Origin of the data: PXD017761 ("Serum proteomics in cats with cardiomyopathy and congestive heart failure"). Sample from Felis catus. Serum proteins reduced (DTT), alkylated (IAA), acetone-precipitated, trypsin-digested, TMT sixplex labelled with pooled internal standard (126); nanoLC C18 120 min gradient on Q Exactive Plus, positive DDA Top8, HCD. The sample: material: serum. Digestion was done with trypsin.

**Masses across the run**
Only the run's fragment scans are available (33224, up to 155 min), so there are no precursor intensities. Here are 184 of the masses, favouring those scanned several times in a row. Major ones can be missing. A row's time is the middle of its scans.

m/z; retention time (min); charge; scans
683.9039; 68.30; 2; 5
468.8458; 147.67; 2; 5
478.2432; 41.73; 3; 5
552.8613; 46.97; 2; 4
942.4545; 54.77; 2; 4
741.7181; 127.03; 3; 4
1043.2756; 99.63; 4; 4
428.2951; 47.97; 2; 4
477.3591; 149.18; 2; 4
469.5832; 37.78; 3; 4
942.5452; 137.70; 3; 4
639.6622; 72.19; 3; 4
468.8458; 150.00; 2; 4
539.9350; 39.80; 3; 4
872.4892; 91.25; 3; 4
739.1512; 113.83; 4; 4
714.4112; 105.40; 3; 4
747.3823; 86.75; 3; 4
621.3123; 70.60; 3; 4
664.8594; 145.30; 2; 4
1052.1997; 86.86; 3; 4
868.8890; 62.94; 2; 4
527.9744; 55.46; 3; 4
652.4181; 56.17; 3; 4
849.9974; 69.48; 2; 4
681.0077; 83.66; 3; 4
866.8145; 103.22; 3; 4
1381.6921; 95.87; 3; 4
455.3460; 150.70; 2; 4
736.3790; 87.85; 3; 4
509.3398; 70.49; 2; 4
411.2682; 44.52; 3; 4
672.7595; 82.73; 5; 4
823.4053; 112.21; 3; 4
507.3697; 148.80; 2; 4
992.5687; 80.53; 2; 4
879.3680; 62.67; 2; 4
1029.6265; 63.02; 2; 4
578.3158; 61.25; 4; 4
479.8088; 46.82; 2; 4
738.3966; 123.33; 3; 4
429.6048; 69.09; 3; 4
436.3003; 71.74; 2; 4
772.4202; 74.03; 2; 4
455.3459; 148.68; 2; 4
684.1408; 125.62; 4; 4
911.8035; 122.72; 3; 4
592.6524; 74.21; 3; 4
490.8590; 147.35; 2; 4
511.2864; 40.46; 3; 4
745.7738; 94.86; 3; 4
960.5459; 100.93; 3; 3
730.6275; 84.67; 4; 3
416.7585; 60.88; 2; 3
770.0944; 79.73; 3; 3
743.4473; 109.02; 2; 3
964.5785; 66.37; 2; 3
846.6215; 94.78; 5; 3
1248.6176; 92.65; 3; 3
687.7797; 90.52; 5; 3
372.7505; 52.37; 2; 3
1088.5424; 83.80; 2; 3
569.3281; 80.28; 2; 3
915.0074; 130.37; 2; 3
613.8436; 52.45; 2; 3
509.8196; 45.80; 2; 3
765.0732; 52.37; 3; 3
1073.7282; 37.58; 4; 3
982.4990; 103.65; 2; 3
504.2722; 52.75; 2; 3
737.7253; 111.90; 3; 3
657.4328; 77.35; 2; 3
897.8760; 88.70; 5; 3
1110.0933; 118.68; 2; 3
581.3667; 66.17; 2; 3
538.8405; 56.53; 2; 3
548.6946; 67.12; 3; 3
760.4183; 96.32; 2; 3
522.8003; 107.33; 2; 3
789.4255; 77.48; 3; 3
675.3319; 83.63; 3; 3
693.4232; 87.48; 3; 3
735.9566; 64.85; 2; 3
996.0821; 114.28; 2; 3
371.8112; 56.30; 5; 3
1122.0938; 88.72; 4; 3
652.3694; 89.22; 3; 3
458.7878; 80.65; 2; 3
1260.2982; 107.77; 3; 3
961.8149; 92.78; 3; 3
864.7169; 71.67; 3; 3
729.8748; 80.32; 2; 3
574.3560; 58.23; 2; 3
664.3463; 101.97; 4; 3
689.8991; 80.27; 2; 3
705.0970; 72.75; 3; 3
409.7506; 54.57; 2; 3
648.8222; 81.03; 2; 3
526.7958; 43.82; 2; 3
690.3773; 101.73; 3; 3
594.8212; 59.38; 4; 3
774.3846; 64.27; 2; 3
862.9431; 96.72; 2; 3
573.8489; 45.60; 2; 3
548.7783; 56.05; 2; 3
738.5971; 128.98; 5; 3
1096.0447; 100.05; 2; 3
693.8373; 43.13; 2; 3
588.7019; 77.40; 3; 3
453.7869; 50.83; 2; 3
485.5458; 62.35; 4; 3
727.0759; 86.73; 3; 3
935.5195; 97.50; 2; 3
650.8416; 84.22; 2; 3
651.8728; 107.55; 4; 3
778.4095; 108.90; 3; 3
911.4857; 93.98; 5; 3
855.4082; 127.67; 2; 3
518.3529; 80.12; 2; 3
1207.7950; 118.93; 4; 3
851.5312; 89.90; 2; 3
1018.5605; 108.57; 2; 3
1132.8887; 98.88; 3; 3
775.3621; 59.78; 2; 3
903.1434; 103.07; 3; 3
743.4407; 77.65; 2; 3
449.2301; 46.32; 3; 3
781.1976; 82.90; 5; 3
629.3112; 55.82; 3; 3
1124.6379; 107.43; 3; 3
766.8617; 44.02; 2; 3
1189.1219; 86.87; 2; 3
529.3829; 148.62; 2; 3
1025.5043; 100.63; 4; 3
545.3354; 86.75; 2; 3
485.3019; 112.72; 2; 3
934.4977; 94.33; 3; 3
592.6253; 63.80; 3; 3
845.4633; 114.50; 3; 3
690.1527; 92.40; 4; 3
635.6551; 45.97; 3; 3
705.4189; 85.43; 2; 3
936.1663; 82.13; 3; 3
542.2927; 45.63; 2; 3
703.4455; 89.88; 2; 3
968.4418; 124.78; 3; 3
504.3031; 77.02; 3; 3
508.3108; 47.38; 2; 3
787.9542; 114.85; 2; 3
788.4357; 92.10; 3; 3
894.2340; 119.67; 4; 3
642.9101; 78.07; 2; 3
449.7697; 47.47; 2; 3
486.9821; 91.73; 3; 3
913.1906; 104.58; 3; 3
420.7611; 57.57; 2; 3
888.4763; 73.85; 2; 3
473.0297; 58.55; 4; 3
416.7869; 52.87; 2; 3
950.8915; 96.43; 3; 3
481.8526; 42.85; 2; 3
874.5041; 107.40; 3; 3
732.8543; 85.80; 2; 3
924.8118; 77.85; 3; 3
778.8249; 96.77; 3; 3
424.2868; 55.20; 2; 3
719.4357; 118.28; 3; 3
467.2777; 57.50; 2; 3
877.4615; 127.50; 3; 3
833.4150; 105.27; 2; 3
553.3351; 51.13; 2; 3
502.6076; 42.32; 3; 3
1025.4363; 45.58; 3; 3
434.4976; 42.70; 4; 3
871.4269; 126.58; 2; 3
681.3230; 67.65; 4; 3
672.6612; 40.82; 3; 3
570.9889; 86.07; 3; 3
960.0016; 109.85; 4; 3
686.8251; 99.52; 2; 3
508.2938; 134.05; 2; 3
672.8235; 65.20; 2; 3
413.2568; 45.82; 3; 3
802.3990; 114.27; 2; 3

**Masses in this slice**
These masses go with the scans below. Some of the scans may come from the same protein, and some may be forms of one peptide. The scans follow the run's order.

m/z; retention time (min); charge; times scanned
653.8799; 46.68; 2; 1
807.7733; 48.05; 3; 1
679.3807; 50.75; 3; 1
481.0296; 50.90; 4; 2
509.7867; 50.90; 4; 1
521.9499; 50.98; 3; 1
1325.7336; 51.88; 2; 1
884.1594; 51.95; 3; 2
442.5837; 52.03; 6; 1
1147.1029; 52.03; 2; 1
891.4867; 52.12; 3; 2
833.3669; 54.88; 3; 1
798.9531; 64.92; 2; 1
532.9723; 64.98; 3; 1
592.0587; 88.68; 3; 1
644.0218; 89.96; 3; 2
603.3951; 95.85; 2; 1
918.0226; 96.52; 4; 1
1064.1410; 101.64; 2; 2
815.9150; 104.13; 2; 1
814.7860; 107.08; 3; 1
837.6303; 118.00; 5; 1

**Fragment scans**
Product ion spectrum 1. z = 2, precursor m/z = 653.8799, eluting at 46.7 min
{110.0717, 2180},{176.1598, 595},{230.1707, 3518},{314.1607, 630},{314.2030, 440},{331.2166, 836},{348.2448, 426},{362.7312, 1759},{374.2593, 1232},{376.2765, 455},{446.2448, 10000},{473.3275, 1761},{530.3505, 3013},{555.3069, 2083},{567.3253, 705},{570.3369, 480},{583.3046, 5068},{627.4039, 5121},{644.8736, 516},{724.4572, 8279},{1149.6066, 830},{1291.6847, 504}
Rank 1: (tmt)-TDHPPGPK(tmt) (99%)
Peak assignments: 376.2765 y1 | 473.3275 y2 | 530.3505 y3 | 627.4039 y4 | 314.2030 y4^2 | 724.4572 y5 | 362.7312 y5^2 | 331.2166 b1 | 446.2448 b2 | 583.3046 b3 | 555.3069 a3 | 644.8736 prec-H2O^2 | 110.0717 imm. H | 230.1707 intact tag

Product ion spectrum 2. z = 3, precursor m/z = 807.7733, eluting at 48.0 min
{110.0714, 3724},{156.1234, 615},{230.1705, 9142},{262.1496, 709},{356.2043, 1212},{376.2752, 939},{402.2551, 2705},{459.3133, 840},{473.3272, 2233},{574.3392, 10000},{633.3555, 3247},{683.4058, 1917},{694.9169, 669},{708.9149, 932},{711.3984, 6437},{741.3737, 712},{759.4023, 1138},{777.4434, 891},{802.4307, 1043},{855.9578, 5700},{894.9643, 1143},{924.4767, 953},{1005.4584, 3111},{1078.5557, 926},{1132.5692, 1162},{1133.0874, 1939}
Rank 1: K(tmt)TDHPPGPK(tmt)PC(cam)DC(cam)PK(tmt) (85%) / (tmt)-KTDHPPGPK(tmt)PC(cam)DC(cam)PK(tmt) (10%)
The doubt is over which residue is modified.
Peak assignments, assuming the first: 376.2752 y1 | 473.3272 y2 | 633.3555 y3 | 1005.4584 y6 | 855.9578 y11^2 | 924.4767 y12^2 | 459.3133 b2 | 574.3392 b3 | 711.3984 b4 | 356.2043 b4^2 | 708.9149 b9^2 | 894.9643 b12^2 | 683.4058 a4 | 110.0714 imm. H | 230.1705 intact tag

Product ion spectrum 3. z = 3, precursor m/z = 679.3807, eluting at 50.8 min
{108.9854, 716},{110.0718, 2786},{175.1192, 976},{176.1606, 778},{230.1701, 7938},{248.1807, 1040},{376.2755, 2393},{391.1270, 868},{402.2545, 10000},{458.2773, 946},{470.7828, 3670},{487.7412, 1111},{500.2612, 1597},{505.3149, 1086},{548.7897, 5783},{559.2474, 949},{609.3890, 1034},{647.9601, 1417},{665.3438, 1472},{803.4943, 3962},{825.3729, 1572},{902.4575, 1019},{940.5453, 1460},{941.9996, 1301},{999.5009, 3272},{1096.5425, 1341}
Rank 1: (tmt)-K(tmt)TDHPPGPK(tmt)PC(cam)D (85%) / something unlisted (15%)
Peak assignments: 391.1270 y3 | 902.4575 y6 | 999.5009 y7 | 500.2612 y7^2 | 548.7897 y8^2 | 803.4943 b3 | 402.2545 b3^2 | 940.5453 b4 | 470.7828 b4^2 | 609.3890 int(PGPK(tmt)) | 110.0718 imm. H | 230.1701 intact tag

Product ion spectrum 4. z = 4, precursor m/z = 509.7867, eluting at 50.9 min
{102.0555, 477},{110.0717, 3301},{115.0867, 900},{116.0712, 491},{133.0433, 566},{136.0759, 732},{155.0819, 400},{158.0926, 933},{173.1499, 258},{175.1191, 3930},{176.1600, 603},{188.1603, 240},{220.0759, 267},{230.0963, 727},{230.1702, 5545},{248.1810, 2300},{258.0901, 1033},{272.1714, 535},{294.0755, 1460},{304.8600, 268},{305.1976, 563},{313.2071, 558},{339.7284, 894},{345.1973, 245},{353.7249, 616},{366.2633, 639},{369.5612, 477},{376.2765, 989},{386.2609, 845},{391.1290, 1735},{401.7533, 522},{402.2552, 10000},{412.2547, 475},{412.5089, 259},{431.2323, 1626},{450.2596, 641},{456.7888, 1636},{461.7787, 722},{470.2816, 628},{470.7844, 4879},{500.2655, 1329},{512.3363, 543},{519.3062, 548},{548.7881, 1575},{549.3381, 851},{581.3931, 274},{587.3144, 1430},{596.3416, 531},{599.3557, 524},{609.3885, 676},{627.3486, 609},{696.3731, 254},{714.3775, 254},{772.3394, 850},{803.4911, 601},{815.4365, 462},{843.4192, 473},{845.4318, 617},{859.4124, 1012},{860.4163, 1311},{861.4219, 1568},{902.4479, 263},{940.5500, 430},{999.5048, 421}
The same neutral mass as scan 3, at another charge and at about the same time. The peaks in common include that scan's b3^2, b4, b4^2, y3, y6, y7, y7^2 and y8^2.
Rank 1: (tmt)-K(tmt)TDHPPGPK(tmt)PC(cam)D (99%)
Peak assignments: 294.0755 y2 | 391.1290 y3 | 845.4318 y5 | 902.4479 y6 | 999.5048 y7 | 500.2655 y7^2 | 548.7881 y8^2 | 803.4911 b3 | 402.2552 b3^2 | 940.5500 b4 | 470.7844 b4^2 | 519.3062 b5^2 | 596.3416 b7^2 | 549.3381 b9^3 | 461.7787 b4-H2O^2 | 155.0819 int(PG) | 230.0963 int(PC(cam)-CO) | 258.0901 int(PC(cam)) | 512.3363 int(GPK(tmt)) | 609.3885 int(PGPK(tmt)) | 110.0717 imm. H | 133.0433 imm. C(cam) | 230.1702 intact tag

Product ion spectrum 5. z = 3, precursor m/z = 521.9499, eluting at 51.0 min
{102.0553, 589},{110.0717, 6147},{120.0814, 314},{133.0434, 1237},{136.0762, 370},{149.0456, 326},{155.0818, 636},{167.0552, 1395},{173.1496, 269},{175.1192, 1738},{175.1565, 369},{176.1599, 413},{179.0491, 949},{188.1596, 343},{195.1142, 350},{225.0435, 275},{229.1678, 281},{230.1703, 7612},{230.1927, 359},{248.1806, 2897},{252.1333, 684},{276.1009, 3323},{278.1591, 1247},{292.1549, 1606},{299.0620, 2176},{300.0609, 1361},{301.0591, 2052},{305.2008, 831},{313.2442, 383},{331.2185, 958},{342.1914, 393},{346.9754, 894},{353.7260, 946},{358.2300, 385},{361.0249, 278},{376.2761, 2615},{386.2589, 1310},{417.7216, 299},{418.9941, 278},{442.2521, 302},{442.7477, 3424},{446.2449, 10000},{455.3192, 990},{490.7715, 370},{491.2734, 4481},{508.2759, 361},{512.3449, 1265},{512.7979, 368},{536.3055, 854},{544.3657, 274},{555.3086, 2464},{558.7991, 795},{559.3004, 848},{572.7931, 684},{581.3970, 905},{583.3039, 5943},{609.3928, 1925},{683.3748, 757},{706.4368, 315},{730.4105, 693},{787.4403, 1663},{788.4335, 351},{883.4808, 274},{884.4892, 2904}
Relative to scan 1, the neutral mass is about 257.08 Da heavier. Shared peaks include that scan's b1, b2 and b3. Moved by the same mass, divided by the ion's charge: that scan's y2 to 730.4105 (y4 here), y3 to 787.4403 (y5 here), y4 to 884.4892 (y6 here), y4^2 to 442.7477 (y6^2 here), y5^2 to 491.2734 (y7^2 here).
Rank 1: (tmt)-TDHPPGPK(tmt)PC(cam) (99%)
Peak assignments: 179.0491 y1 | 276.1009 y2 | 730.4105 y4 | 787.4403 y5 | 884.4892 y6 | 442.7477 y6^2 | 491.2734 y7^2 | 331.2185 b1 | 446.2449 b2 | 583.3039 b3 | 292.1549 b3^2 | 417.7216 b6^2 | 555.3086 a3 | 155.0818 int(PG) | 195.1142 int(PP) | 252.1333 int(PPG) | 455.3192 int(PK(tmt)) | 609.3928 int(PGPK(tmt)) | 110.0717 imm. H | 133.0434 imm. C(cam) | 230.1703 intact tag

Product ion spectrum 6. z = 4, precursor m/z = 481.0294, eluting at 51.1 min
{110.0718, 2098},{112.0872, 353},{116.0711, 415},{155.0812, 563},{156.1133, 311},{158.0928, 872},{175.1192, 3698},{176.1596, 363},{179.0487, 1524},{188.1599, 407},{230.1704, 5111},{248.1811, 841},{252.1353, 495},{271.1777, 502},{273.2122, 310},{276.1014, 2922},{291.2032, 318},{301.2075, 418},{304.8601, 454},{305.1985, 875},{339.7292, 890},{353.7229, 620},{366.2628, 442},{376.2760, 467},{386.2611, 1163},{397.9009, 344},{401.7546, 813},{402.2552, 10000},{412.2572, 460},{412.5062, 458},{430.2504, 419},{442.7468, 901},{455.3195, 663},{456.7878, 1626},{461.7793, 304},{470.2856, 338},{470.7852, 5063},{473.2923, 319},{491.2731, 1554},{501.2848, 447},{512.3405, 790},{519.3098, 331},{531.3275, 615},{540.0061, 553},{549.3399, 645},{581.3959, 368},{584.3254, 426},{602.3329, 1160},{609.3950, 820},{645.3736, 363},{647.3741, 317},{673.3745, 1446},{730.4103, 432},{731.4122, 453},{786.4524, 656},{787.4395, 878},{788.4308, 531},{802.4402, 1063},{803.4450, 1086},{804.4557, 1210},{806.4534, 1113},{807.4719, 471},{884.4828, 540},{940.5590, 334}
Compared with scan 4, this peptide measures about 115.03 Da lighter. The peaks in common include scan 4's b3^2, b4, b4^2, b5^2 and b9^3. Shifted by that mass, divided by the ion's charge: that scan's y2 to 179.0487 (y1 here), y3 to 276.1014 (y2 here), y5 to 730.4103 (y4 here), y7 to 884.4828 (y6 here), y7^2 to 442.7468 (y6^2 here).
Rank 1: (tmt)-K(tmt)TDHPPGPK(tmt)PC(cam) (99%)
Peak assignments: 179.0487 y1 | 276.1014 y2 | 730.4103 y4 | 787.4395 y5 | 884.4828 y6 | 442.7468 y6^2 | 491.2731 y7^2 | 402.2552 b3^2 | 940.5590 b4 | 470.7852 b4^2 | 519.3098 b5^2 | 397.9009 b7^3 | 430.2504 b8^3 | 549.3399 b9^3 | 461.7793 b4-H2O^2 | 155.0812 int(PG) | 252.1353 int(PPG) | 455.3195 int(PK(tmt)) | 512.3405 int(GPK(tmt)) | 609.3950 int(PGPK(tmt)) | 110.0718 imm. H | 230.1704 intact tag

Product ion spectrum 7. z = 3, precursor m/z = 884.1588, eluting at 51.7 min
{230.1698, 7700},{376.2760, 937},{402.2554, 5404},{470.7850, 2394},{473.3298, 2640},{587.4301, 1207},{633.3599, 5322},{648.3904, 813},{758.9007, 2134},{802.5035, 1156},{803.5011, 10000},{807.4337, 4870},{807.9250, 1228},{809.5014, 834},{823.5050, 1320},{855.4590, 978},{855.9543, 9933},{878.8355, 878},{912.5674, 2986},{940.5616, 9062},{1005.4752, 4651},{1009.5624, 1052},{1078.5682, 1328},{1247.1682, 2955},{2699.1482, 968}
Compared with scan 2, this peptide measures about 229.16 Da heavier. Shared peaks include that scan's y1, y2, y3, y6 and y11^2. Shifted by that mass, divided by the ion's charge: scan 2's b3 to 803.5011, b4 to 940.5616, b4^2 to 470.7850, b9^2 to 823.5050, b12^2 to 1009.5624.
Rank 1: (tmt)-K(tmt)TDHPPGPK(tmt)PC(cam)DC(cam)PK(tmt) (99%)
Peak assignments: 376.2760 y1 | 473.3298 y2 | 633.3599 y3 | 1005.4752 y6 | 758.9007 y9^2 | 807.4337 y10^2 | 855.9543 y11^2 | 587.4301 b1 | 803.5011 b3 | 402.2554 b3^2 | 940.5616 b4 | 470.7850 b4^2 | 823.5050 b9^2 | 1009.5624 b12^2 | 912.5674 a4 | 230.1698 intact tag

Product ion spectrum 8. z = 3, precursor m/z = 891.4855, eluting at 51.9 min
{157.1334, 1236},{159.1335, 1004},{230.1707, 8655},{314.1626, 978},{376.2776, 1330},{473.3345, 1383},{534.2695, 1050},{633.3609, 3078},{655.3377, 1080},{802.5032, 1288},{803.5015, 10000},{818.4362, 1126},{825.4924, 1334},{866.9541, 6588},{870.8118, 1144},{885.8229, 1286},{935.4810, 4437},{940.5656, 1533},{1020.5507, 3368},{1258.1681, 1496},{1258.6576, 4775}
Rank 1: (tmt)-K(tmt)TDHPPGPK(tmt)PC(cam)DC(cam)PK(tmt) with a sodium ion in place of a proton (+21.982 Da) (unlocalised) (40%) / something unlisted (60%)
Peak assignments: 376.2776 y1 | 473.3345 y2 | 633.3609 y3 | 818.4362 y10^2 | 866.9541 y11^2 | 935.4810 y12^2 | 803.5015 b3 | 940.5656 b4 | 1020.5507 b12^2 | 885.8229 prec-NH3^3 | 230.1707 intact tag

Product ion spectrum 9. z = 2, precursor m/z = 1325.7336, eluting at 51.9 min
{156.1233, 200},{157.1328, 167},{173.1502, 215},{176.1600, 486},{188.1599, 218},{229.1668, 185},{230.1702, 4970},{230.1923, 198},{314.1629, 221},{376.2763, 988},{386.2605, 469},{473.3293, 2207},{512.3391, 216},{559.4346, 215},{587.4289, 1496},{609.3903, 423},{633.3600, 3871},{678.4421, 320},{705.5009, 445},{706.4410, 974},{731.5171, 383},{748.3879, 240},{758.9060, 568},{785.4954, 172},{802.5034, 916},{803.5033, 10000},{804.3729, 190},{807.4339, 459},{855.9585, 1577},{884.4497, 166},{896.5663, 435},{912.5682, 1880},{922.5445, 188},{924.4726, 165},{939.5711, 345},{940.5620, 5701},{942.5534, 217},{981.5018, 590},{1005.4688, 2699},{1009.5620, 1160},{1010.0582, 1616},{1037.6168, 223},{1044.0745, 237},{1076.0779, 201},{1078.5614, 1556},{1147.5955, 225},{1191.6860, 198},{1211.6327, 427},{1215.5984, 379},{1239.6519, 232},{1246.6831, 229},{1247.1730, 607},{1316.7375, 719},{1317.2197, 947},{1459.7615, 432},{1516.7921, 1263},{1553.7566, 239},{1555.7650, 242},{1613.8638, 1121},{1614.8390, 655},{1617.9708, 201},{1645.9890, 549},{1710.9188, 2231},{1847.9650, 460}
The same neutral mass as scan 7, at another charge and at about the same time. Shared peaks include scan 7's b12^2, y1, y2, y3, y6, y9^2, y10^2 and y11^2.
Rank 1: (tmt)-K(tmt)TDHPPGPK(tmt)PC(cam)DC(cam)PK(tmt) (99%)
Peak assignments: 376.2763 y1 | 473.3293 y2 | 633.3600 y3 | 748.3879 y4 | 1005.4688 y6 | 1516.7921 y9 | 758.9060 y9^2 | 1613.8638 y10 | 807.4339 y10^2 | 1710.9188 y11 | 855.9585 y11^2 | 1847.9650 y12 | 587.4289 b1 | 803.5033 b3 | 940.5620 b4 | 1037.6168 b5 | 1191.6860 b7 | 1645.9890 b9 | 1009.5620 b12^2 | 785.4954 b3-H2O | 922.5445 b4-H2O | 559.4346 a1 | 912.5682 a4 | 1316.7375 prec-H2O^2 | 1317.2197 prec-NH3^2 | 512.3391 int(GPK(tmt)) | 609.3903 int(PGPK(tmt)) | 706.4410 int(PPGPK(tmt)) | 230.1702 intact tag | 1010.0582 b12^2 M+1

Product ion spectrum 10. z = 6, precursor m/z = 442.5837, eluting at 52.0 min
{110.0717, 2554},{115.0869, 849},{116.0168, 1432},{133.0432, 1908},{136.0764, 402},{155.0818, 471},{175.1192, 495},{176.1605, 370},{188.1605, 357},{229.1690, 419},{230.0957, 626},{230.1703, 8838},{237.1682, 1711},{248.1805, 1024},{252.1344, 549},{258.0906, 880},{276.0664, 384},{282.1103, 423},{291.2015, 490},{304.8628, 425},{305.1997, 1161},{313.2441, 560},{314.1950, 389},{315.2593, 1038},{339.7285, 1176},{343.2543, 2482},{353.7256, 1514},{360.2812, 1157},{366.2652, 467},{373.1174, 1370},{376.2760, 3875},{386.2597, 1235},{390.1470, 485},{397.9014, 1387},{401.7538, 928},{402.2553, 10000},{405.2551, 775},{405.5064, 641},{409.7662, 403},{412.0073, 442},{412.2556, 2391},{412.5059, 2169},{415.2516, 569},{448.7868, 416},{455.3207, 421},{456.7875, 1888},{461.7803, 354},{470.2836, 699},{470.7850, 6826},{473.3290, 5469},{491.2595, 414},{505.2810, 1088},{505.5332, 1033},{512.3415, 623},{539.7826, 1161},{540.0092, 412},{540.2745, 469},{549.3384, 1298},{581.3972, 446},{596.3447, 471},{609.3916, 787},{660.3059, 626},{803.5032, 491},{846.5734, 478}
The same neutral mass as scan 7, at another charge and at about the same time. Recurring here: that scan's b3, b3^2, b4^2, y1 and y2.
Rank 1: (tmt)-K(tmt)TDHPPGPK(tmt)PC(cam)DC(cam)PK(tmt) (90%)
Peak assignments: 376.2760 y1 | 473.3290 y2 | 237.1682 y2^2 | 803.5032 b3 | 402.2553 b3^2 | 470.7850 b4^2 | 314.1950 b4^3 | 596.3447 b7^2 | 397.9014 b7^3 | 549.3384 b9^3 | 455.3207 y2-H2O | 461.7803 b4-H2O^2 | 252.1344 int(PPG) | 373.1174 int(PC(cam)D) | 512.3415 int(GPK(tmt)) | 609.3916 int(PGPK(tmt)) | 110.0717 imm. H | 133.0432 imm. C(cam) | 230.1703 intact tag

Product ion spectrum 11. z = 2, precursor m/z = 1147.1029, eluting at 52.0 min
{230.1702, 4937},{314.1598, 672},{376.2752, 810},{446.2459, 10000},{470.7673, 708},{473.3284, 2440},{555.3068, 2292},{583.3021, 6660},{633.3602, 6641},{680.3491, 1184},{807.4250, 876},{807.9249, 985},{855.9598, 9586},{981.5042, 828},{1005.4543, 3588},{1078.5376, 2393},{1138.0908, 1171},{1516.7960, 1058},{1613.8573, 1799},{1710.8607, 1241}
Against scan 2, the neutral mass is about 128.11 Da lighter. The peaks in common include scan 2's y1, y2, y3, y6 and y11^2. Shifted by that mass: that scan's b4 to 583.3021 (b3 here).
Rank 1: (tmt)-TDHPPGPK(tmt)PC(cam)DC(cam)PK(tmt) (99%)
Peak assignments: 376.2752 y1 | 473.3284 y2 | 633.3602 y3 | 1005.4543 y6 | 1516.7960 y9 | 1613.8573 y10 | 807.4250 y10^2 | 855.9598 y11^2 | 446.2459 b2 | 583.3021 b3 | 680.3491 b4 | 555.3068 a3 | 1138.0908 prec-H2O^2 | 230.1702 intact tag | 807.9249 y10^2 M+1

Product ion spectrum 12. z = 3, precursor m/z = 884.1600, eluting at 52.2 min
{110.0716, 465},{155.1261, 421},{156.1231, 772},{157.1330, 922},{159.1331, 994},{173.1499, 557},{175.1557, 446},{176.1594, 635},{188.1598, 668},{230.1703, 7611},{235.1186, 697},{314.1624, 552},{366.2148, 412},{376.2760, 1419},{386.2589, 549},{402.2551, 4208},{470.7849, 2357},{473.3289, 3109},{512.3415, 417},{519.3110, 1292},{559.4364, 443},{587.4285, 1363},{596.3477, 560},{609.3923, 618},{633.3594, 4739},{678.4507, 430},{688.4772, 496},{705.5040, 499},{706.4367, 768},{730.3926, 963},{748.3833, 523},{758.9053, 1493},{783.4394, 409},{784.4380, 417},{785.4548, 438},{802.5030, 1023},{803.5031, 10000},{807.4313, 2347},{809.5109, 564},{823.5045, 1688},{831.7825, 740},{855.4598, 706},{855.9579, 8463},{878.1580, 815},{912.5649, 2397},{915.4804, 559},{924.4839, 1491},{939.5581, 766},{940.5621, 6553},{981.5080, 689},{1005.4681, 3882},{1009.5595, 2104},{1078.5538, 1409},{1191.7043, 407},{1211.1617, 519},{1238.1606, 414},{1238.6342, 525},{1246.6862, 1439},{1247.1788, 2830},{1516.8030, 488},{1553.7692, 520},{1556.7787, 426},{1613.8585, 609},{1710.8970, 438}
Same neutral mass as scan 10, in a different charge state and at about the same time. Recurring here: scan 10's b3, b3^2, b4^2, b7^2, y1 and y2.
Rank 1: (tmt)-K(tmt)TDHPPGPK(tmt)PC(cam)DC(cam)PK(tmt) (99%)
Peak assignments: 376.2760 y1 | 473.3289 y2 | 633.3594 y3 | 748.3833 y4 | 1005.4681 y6 | 730.3926 y8^2 | 1516.8030 y9 | 758.9053 y9^2 | 1613.8585 y10 | 807.4313 y10^2 | 1710.8970 y11 | 855.9579 y11^2 | 924.4839 y12^2 | 587.4285 b1 | 688.4772 b2 | 803.5031 b3 | 402.2551 b3^2 | 940.5621 b4 | 470.7849 b4^2 | 519.3110 b5^2 | 596.3477 b7^2 | 823.5045 b9^2 | 1009.5595 b12^2 | 915.4804 y12-H2O^2 | 559.4364 a1 | 912.5649 a4 | 878.1580 prec-H2O^3 | 235.1186 int(HP) | 512.3415 int(GPK(tmt)) | 609.3923 int(PGPK(tmt)) | 110.0716 imm. H | 230.1703 intact tag

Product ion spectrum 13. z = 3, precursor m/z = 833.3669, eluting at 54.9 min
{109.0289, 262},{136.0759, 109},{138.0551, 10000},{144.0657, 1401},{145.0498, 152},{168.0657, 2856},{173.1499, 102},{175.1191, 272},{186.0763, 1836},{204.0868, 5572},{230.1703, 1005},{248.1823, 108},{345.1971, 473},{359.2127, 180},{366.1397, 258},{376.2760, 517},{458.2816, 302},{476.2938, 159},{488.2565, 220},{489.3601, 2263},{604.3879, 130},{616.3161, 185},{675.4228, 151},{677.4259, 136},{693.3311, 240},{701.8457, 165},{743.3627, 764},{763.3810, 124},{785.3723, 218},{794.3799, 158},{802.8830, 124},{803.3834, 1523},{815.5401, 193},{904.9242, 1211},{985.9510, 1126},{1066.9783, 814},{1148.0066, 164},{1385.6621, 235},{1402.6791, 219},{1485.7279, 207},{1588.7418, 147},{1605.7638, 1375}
Rank 1: (tmt)-EEQFN(HexNAc3Hex3)STYR (90%)
Peak assignments: 175.1191 y1 | 359.2127 b1 | 488.2565 b2 | 616.3161 b3 | 763.3810 b4 | 138.0551 HexNAc fragment | 144.0657 HexNAc fragment | 168.0657 HexNAc-2H2O | 186.0763 HexNAc-H2O | 204.0868 HexNAc | 366.1397 HexHexNAc | 701.8457 Y0^2 | 803.3834 Y1^2 | 904.9242 Y2^2 | 985.9510 Y3^2 | 1066.9783 Y4^2 | 1148.0066 Y5^2 | 1402.6791 Y0 | 1605.7638 Y1 | 136.0759 imm. Y | 230.1703 intact tag

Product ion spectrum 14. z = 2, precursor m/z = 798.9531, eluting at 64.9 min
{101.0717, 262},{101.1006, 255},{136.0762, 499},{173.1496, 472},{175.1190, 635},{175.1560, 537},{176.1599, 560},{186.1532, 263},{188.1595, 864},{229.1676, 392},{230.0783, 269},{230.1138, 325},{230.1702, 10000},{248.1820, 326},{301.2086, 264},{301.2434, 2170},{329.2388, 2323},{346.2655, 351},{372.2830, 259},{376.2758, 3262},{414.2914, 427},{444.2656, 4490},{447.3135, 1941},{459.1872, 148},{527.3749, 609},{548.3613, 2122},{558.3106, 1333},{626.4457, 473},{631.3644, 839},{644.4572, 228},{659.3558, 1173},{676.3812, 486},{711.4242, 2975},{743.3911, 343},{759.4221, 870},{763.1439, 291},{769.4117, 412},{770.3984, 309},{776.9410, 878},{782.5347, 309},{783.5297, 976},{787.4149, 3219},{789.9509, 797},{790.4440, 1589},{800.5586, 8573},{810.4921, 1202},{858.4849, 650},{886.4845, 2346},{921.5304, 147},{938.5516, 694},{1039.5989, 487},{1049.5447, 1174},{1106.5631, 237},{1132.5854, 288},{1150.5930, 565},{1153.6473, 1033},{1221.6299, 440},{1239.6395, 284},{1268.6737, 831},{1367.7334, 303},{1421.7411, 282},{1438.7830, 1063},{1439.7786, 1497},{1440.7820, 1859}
Rank 1: (tmt)-VDNTQVYTAK(tmt) (99%)
Peak assignments: 376.2758 y1 | 447.3135 y2 | 548.3613 y3 | 711.4242 y4 | 810.4921 y5 | 938.5516 y6 | 1039.5989 y7 | 1153.6473 y8 | 1268.6737 y9 | 329.2388 b1 | 444.2656 b2 | 558.3106 b3 | 659.3558 b4 | 787.4149 b5 | 886.4845 b6 | 1049.5447 b7 | 1150.5930 b8 | 1221.6299 b9 | 921.5304 y6-NH3 | 769.4117 b5-H2O | 1132.5854 b8-H2O | 301.2434 a1 | 631.3644 a4 | 759.4221 a5 | 858.4849 a6 | 789.9509 prec-H2O^2 | 790.4440 prec-NH3^2 | 230.0783 int(DN) | 230.1138 int(TQ) | 459.1872 int(DNTQ) | 101.0717 imm. Q | 136.0762 imm. Y | 230.1702 intact tag

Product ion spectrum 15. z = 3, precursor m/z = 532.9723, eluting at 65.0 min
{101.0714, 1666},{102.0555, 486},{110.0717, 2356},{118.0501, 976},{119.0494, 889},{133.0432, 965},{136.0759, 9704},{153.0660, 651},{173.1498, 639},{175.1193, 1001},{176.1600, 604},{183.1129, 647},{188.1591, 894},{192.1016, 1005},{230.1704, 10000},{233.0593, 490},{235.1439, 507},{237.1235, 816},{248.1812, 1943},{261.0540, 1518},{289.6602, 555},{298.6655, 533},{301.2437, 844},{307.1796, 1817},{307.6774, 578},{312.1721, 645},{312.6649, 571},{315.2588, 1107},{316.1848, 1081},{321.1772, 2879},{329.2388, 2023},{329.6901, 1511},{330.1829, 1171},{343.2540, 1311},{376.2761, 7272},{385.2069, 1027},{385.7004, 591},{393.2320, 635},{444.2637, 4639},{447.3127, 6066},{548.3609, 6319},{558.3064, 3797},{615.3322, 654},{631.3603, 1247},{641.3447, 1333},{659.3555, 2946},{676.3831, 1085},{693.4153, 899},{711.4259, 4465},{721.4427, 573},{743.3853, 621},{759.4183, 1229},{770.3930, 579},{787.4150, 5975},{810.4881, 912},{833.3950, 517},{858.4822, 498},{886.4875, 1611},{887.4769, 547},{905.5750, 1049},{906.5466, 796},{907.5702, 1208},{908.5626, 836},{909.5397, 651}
Same neutral mass as scan 14, in a different charge state and at about the same time. Shared peaks include scan 14's b4, b5, b6, y1, y2, y3, y4 and y5.
Rank 1: (tmt)-VDNTQVYTAK(tmt) (99%)
Peak assignments: 376.2761 y1 | 447.3127 y2 | 548.3609 y3 | 711.4259 y4 | 810.4881 y5 | 329.2388 b1 | 444.2637 b2 | 558.3064 b3 | 659.3555 b4 | 787.4150 b5 | 886.4875 b6 | 693.4153 y4-H2O | 641.3447 b4-H2O | 770.3930 b5-NH3 | 301.2437 a1 | 631.3603 a4 | 759.4183 a5 | 101.0714 imm. Q | 136.0759 imm. Y | 230.1704 intact tag

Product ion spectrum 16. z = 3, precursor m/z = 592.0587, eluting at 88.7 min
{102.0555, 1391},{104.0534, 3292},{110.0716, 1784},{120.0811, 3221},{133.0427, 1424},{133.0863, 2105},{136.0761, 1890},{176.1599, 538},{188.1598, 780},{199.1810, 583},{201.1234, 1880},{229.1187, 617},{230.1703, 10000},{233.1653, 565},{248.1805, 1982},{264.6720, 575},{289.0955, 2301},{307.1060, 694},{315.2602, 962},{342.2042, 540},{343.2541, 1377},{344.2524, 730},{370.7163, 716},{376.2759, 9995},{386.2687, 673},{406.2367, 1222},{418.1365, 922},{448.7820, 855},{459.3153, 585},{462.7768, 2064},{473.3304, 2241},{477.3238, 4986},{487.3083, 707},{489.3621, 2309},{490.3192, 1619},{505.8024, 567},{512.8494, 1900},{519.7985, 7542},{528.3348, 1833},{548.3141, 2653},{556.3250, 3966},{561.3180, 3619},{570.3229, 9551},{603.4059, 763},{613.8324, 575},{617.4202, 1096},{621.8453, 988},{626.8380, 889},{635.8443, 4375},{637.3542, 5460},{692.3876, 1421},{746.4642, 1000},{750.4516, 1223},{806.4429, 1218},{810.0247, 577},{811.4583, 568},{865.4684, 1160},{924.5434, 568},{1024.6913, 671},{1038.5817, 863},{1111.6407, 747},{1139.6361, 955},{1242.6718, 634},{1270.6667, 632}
Rank 1: (tmt)-IFIFPPK(tmt)PK(tmt) (99%)
Peak assignments: 376.2759 y1 | 473.3304 y2 | 1024.6913 y5 | 512.8494 y5^2 | 343.2541 b1 | 490.3192 b2 | 603.4059 b3 | 315.2602 a1 | 120.0811 imm. F | 230.1703 intact tag

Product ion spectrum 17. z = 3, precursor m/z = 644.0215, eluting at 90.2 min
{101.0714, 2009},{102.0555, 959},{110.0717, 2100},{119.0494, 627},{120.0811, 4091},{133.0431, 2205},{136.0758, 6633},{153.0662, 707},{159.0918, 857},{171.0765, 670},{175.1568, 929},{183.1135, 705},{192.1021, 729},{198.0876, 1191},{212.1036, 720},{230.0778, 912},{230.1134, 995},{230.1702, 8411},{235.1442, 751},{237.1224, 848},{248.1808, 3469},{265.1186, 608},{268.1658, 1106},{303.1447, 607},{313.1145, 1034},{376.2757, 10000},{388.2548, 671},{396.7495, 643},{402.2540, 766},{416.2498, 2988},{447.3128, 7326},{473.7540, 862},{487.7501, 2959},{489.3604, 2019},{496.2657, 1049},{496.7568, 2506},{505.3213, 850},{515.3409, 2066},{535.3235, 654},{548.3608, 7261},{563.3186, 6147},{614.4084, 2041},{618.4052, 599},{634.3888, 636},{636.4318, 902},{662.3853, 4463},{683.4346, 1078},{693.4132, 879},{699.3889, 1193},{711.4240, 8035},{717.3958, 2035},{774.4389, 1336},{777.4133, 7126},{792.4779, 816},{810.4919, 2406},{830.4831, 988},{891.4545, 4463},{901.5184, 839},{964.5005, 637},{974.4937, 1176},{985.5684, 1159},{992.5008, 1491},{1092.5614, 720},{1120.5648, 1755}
Compared with scan 15, the neutral mass is about 333.15 Da heavier. Recurring here: that scan's y1, y2, y3, y4 and y5. Shifted by that mass: scan 15's b1 to 662.3853 (b3 here), b2 to 777.4133 (b4 here), b3 to 891.4545 (b5 here), b4 to 992.5008 (b6 here), b5 to 1120.5648 (b7 here).
Rank 1: (tmt)-WFVDNTQVYTAK(tmt) (99%)
Peak assignments: 376.2757 y1 | 447.3128 y2 | 548.3608 y3 | 711.4240 y4 | 810.4919 y5 | 416.2498 b1 | 563.3186 b2 | 662.3853 b3 | 777.4133 b4 | 891.4545 b5 | 992.5008 b6 | 1120.5648 b7 | 693.4132 y4-H2O | 792.4779 y5-H2O | 974.4937 b6-H2O | 388.2548 a1 | 535.3235 a2 | 634.3888 a3 | 1092.5614 a7 | 212.1036 int(TQ-H2O) | 230.0778 int(DN) | 230.1134 int(TQ) | 237.1224 int(YT-CO) | 265.1186 int(YT) | 101.0714 imm. Q | 120.0811 imm. F | 136.0758 imm. Y | 159.0918 imm. W | 230.1702 intact tag

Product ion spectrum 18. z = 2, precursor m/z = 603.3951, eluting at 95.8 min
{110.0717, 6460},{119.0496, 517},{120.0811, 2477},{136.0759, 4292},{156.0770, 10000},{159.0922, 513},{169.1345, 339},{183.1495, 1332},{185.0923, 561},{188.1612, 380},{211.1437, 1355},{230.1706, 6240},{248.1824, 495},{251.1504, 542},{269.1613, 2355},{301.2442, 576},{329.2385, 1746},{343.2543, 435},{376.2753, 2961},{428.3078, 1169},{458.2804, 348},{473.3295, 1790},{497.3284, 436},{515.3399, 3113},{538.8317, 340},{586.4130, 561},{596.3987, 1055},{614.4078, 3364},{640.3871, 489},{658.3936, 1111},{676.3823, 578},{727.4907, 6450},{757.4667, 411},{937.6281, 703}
Rank 1: (tmt)-VVSVLPILH (99%)
Peak assignments: 156.0770 y1 | 269.1613 y2 | 329.2385 b1 | 428.3078 b2 | 515.3399 b3 | 614.4078 b4 | 727.4907 b5 | 937.6281 b7 | 251.1504 y2-H2O | 497.3284 b3-H2O | 596.3987 b4-H2O | 301.2442 a1 | 586.4130 a4 | 183.1495 int(LP-CO) | 211.1437 int(LP) | 110.0717 imm. H | 230.1706 intact tag

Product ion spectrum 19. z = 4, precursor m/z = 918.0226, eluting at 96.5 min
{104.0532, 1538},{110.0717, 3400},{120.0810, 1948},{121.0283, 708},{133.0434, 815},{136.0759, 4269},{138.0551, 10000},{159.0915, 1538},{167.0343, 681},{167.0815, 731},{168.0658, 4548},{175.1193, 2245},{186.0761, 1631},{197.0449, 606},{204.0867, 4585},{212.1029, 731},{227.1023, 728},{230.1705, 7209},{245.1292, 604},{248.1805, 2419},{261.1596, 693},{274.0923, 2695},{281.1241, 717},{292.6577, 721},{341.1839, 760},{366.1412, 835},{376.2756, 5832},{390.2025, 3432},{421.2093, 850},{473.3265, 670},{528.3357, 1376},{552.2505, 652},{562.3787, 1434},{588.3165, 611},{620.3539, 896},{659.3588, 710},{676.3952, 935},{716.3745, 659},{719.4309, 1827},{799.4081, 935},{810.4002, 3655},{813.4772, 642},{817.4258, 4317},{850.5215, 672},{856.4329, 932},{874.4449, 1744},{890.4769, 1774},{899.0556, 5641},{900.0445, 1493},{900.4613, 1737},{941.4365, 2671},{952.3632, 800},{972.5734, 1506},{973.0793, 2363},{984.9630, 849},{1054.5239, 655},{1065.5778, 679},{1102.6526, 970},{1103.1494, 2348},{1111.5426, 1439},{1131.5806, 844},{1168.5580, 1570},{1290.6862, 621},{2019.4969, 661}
Rank 1: (tmt)-C(cam)PPPEMLGGPSIFIFPPK(tmt)PK(tmt)DTLSISR (90%)
Peak assignments: 175.1193 y1 | 676.3952 y6 | 850.5215 y11^2 | 899.0556 y12^2 | 972.5734 y13^2 | 1102.6526 y15^2 | 390.2025 b1 | 810.4002 b5 | 941.4365 b6 | 1054.5239 b7 | 1111.5426 b8 | 1168.5580 b9 | 245.1292 y2-NH3 | 212.1029 int(GGP) | 421.2093 int(PPPE) | 104.0532 imm. M | 120.0810 imm. F | 133.0434 imm. C(cam) | 230.1705 intact tag | 973.0793 y13^2 M+1 | 1103.1494 y15^2 M+1

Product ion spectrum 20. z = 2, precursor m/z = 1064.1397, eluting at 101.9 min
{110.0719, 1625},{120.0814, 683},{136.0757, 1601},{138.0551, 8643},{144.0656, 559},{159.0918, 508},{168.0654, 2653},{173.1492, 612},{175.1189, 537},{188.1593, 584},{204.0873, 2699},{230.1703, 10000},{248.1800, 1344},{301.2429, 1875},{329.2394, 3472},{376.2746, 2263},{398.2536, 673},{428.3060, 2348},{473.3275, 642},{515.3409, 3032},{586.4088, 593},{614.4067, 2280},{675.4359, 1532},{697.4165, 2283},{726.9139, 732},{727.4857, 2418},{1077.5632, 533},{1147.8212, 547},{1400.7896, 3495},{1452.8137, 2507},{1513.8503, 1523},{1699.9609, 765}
Relative to scan 18, this peptide measures about 921.49 Da heavier. Shared peaks include scan 18's b1, b2, b3, b4 and b5. Shifted by that mass: that scan's y1 to 1077.5632 (y6 here).
Rank 1: (tmt)-VVSVLPILHQDWLK(tmt) plus a sodium ion in place of a proton (+21.982 Da), site not determined (90%)
Peak assignments: 376.2746 y1 | 675.4359 y3 | 1077.5632 y6 | 1400.7896 y9 | 1513.8503 y10 | 1699.9609 y12 | 329.2394 b1 | 428.3060 b2 | 515.3409 b3 | 614.4067 b4 | 727.4857 b5 | 1452.8137 b11 | 726.9139 b11^2 | 301.2429 a1 | 586.4088 a4 | 110.0719 imm. H | 159.0918 imm. W | 230.1703 intact tag

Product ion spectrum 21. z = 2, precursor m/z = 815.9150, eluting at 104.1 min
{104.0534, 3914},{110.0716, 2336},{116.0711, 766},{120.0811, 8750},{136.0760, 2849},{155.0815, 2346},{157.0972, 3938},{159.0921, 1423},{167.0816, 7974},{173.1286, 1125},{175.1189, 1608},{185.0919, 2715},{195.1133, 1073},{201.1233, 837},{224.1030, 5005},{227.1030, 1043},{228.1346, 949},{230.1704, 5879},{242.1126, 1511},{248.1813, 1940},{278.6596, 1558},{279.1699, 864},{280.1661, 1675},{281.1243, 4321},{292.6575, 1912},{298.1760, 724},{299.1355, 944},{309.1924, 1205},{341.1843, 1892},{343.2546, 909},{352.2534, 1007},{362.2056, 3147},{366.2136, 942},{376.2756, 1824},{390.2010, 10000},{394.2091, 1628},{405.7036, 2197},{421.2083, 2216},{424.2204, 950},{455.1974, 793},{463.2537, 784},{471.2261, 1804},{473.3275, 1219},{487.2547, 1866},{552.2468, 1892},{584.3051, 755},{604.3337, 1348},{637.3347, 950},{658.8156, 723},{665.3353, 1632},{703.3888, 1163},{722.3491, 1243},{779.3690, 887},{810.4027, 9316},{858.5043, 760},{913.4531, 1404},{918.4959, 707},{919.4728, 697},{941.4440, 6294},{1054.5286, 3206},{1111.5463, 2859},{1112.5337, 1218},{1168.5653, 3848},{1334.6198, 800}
Compared with scan 19, the neutral mass is about 2038.25 Da lighter. Shared peaks include that scan's b1, b5, b6, b7, b8 and b9.
Rank 1: (tmt)-C(cam)PPPEMLGGPSIF (99%)
Peak assignments: 279.1699 y2 | 463.2537 y4 | 390.2010 b1 | 487.2547 b2 | 584.3051 b3 | 810.4027 b5 | 941.4440 b6 | 1054.5286 b7 | 1111.5463 b8 | 1168.5653 b9 | 362.2056 a1 | 913.4531 a6 | 224.1030 int(GPS-H2O) | 228.1346 int(LGG) | 242.1126 int(GPS) | 280.1661 int(PSI-H2O) | 298.1760 int(PSI) | 299.1355 int(GGPS) | 421.2083 int(PPPE) | 455.1974 int(PPEM) | 471.2261 int(PEML) | 552.2468 int(PPPEM) | 665.3353 int(PPPEML) | 104.0534 imm. M | 120.0811 imm. F | 230.1704 intact tag

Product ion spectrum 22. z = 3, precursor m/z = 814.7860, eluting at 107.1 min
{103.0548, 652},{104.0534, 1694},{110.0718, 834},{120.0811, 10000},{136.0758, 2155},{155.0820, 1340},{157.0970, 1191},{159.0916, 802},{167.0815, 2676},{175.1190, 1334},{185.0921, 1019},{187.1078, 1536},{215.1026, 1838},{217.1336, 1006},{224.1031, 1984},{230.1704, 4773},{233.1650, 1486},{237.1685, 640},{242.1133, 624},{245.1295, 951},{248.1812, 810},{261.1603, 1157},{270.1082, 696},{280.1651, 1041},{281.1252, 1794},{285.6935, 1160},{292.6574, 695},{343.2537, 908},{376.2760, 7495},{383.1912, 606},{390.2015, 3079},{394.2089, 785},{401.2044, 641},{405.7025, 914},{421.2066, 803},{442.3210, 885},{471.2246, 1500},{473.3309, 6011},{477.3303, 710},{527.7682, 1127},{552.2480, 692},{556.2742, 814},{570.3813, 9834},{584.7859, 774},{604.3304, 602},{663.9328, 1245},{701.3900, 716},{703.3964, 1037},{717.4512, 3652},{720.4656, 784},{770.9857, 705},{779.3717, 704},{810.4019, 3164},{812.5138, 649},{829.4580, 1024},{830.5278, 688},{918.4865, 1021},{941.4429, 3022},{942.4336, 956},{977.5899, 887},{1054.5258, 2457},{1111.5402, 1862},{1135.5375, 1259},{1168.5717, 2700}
Relative to scan 21, the neutral mass is about 811.52 Da heavier. Shared peaks include scan 21's b1, b5, b6, b7, b8 and b9.
Rank 1: (tmt)-C(cam)PPPEMLGGPSIFIFPPK(tmt) (99%)
Peak assignments: 376.2760 y1 | 473.3309 y2 | 237.1685 y2^2 | 570.3813 y3 | 285.6935 y3^2 | 717.4512 y4 | 830.5278 y5 | 390.2015 b1 | 810.4019 b5 | 941.4429 b6 | 1054.5258 b7 | 1111.5402 b8 | 1168.5717 b9 | 155.0820 int(GP) | 157.0970 int(PS-CO) | 167.0815 int(PS-H2O) | 185.0921 int(PS) | 224.1031 int(GPS-H2O) | 233.1650 int(IF-CO) | 242.1133 int(GPS) | 245.1295 int(ML) | 261.1603 int(IF) | 421.2066 int(PPPE) | 471.2246 int(PEML) | 552.2480 int(PPPEM) | 104.0534 imm. M | 120.0811 imm. F | 230.1704 intact tag

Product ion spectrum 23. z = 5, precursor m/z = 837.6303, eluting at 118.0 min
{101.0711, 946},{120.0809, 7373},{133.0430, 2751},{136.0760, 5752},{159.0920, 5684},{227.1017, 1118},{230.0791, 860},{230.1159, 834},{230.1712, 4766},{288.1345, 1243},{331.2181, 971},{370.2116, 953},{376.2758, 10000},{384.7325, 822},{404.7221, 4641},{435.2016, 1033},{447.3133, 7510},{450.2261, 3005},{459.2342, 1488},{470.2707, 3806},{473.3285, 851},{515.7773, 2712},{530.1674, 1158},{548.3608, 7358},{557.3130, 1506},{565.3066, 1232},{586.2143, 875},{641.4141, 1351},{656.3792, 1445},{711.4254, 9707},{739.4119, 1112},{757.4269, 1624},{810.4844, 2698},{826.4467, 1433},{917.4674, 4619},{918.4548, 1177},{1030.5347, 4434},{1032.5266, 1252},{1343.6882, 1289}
Against scan 17, the neutral mass is about 2254.07 Da heavier. Recurring here: that scan's y1, y2, y3, y4 and y5.
Rank 1: (tmt)-TPEVTC(cam)LVVDLGPDDSDVQITWFVDNTQVYTAK(tmt) (90%)
Peak assignments: 376.2758 y1 | 447.3133 y2 | 548.3608 y3 | 711.4254 y4 | 810.4844 y5 | 331.2181 b1 | 557.3130 b3 | 656.3792 b4 | 757.4269 b5 | 917.4674 b6 | 1030.5347 b7 | 1343.6882 b10 | 739.4119 b5-H2O | 227.1017 int(PE) | 230.0791 int(DN) | 288.1345 int(TW) | 435.2016 int(TWF) | 101.0711 imm. Q | 120.0809 imm. F | 133.0430 imm. C(cam) | 136.0760 imm. Y | 159.0920 imm. W | 230.1712 intact tag

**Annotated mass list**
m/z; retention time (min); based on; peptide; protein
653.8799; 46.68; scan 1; (tmt)-TDHPPGPK(tmt); Ig-like domain-containing protein (A0ABI7Y1J8)
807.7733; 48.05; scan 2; K(tmt)TDHPPGPK(tmt)PC(cam)DC(cam)PK(tmt) (site uncertain); Ig-like domain-containing protein (A0ABI7Y1J8)
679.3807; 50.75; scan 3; (tmt)-K(tmt)TDHPPGPK(tmt)PC(cam)D; Ig-like domain-containing protein (A0ABI7Y1J8)
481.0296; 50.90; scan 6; (tmt)-K(tmt)TDHPPGPK(tmt)PC(cam); Ig-like domain-containing protein (A0ABI7Y1J8)
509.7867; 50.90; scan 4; (tmt)-K(tmt)TDHPPGPK(tmt)PC(cam)D; Ig-like domain-containing protein (A0ABI7Y1J8)
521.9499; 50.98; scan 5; (tmt)-TDHPPGPK(tmt)PC(cam); Ig-like domain-containing protein (A0ABI7Y1J8)
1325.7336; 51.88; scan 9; (tmt)-K(tmt)TDHPPGPK(tmt)PC(cam)DC(cam)PK(tmt); Ig-like domain-containing protein (A0ABI7Y1J8)
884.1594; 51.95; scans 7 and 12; (tmt)-K(tmt)TDHPPGPK(tmt)PC(cam)DC(cam)PK(tmt); Ig-like domain-containing protein (A0ABI7Y1J8)
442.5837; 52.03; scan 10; (tmt)-K(tmt)TDHPPGPK(tmt)PC(cam)DC(cam)PK(tmt); Ig-like domain-containing protein (A0ABI7Y1J8)
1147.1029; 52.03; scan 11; (tmt)-TDHPPGPK(tmt)PC(cam)DC(cam)PK(tmt); Ig-like domain-containing protein (A0ABI7Y1J8)
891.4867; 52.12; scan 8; (tmt)-K(tmt)TDHPPGPK(tmt)PC(cam)DC(cam)PK(tmt) with a sodium ion in place of a proton (+21.982 Da) (unlocalised) (only a guess); Ig-like domain-containing protein (A0ABI7Y1J8), if the peptide is right
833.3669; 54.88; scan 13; (tmt)-EEQFN(HexNAc3Hex3)STYR; Ig-like domain-containing protein (A0ABI7Y1J8)
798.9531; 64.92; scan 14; (tmt)-VDNTQVYTAK(tmt); Ig-like domain-containing protein (A0ABI7Y1J8)
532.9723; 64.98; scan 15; (tmt)-VDNTQVYTAK(tmt); Ig-like domain-containing protein (A0ABI7Y1J8)
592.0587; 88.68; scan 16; (tmt)-IFIFPPK(tmt)PK(tmt); Ig-like domain-containing protein (A0ABI7Y1J8)
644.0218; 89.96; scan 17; (tmt)-WFVDNTQVYTAK(tmt); Ig-like domain-containing protein (A0ABI7Y1J8)
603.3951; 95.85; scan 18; (tmt)-VVSVLPILH; Ig-like domain-containing protein (A0ABI7Y1J8)
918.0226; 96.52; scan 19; (tmt)-C(cam)PPPEMLGGPSIFIFPPK(tmt)PK(tmt)DTLSISR; Ig-like domain-containing protein (A0ABI7Y1J8)
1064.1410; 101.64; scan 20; (tmt)-VVSVLPILHQDWLK(tmt) + a sodium ion in place of a proton (+21.982 Da) (site open); Ig-like domain-containing protein (A0ABI7Y1J8)
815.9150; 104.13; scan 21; (tmt)-C(cam)PPPEMLGGPSIF; Ig-like domain-containing protein (A0ABI7Y1J8)
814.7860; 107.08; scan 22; (tmt)-C(cam)PPPEMLGGPSIFIFPPK(tmt); Ig-like domain-containing protein (A0ABI7Y1J8)
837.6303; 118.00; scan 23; (tmt)-TPEVTC(cam)LVVDLGPDDSDVQITWFVDNTQVYTAK(tmt); Ig-like domain-containing protein (A0ABI7Y1J8)

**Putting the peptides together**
- Scans 1, 2, 3, 4, 5, 6, 7, 9, 10, 11, 12, 13, 14, 15, 16, 17, 18, 19, 20, 21, 22 and 23: 16 peptides of Ig-like domain-containing protein (A0ABI7Y1J8). These scans cover residues 236-310 and 315-337 of its 471 residues. Scan 8 may belong here too.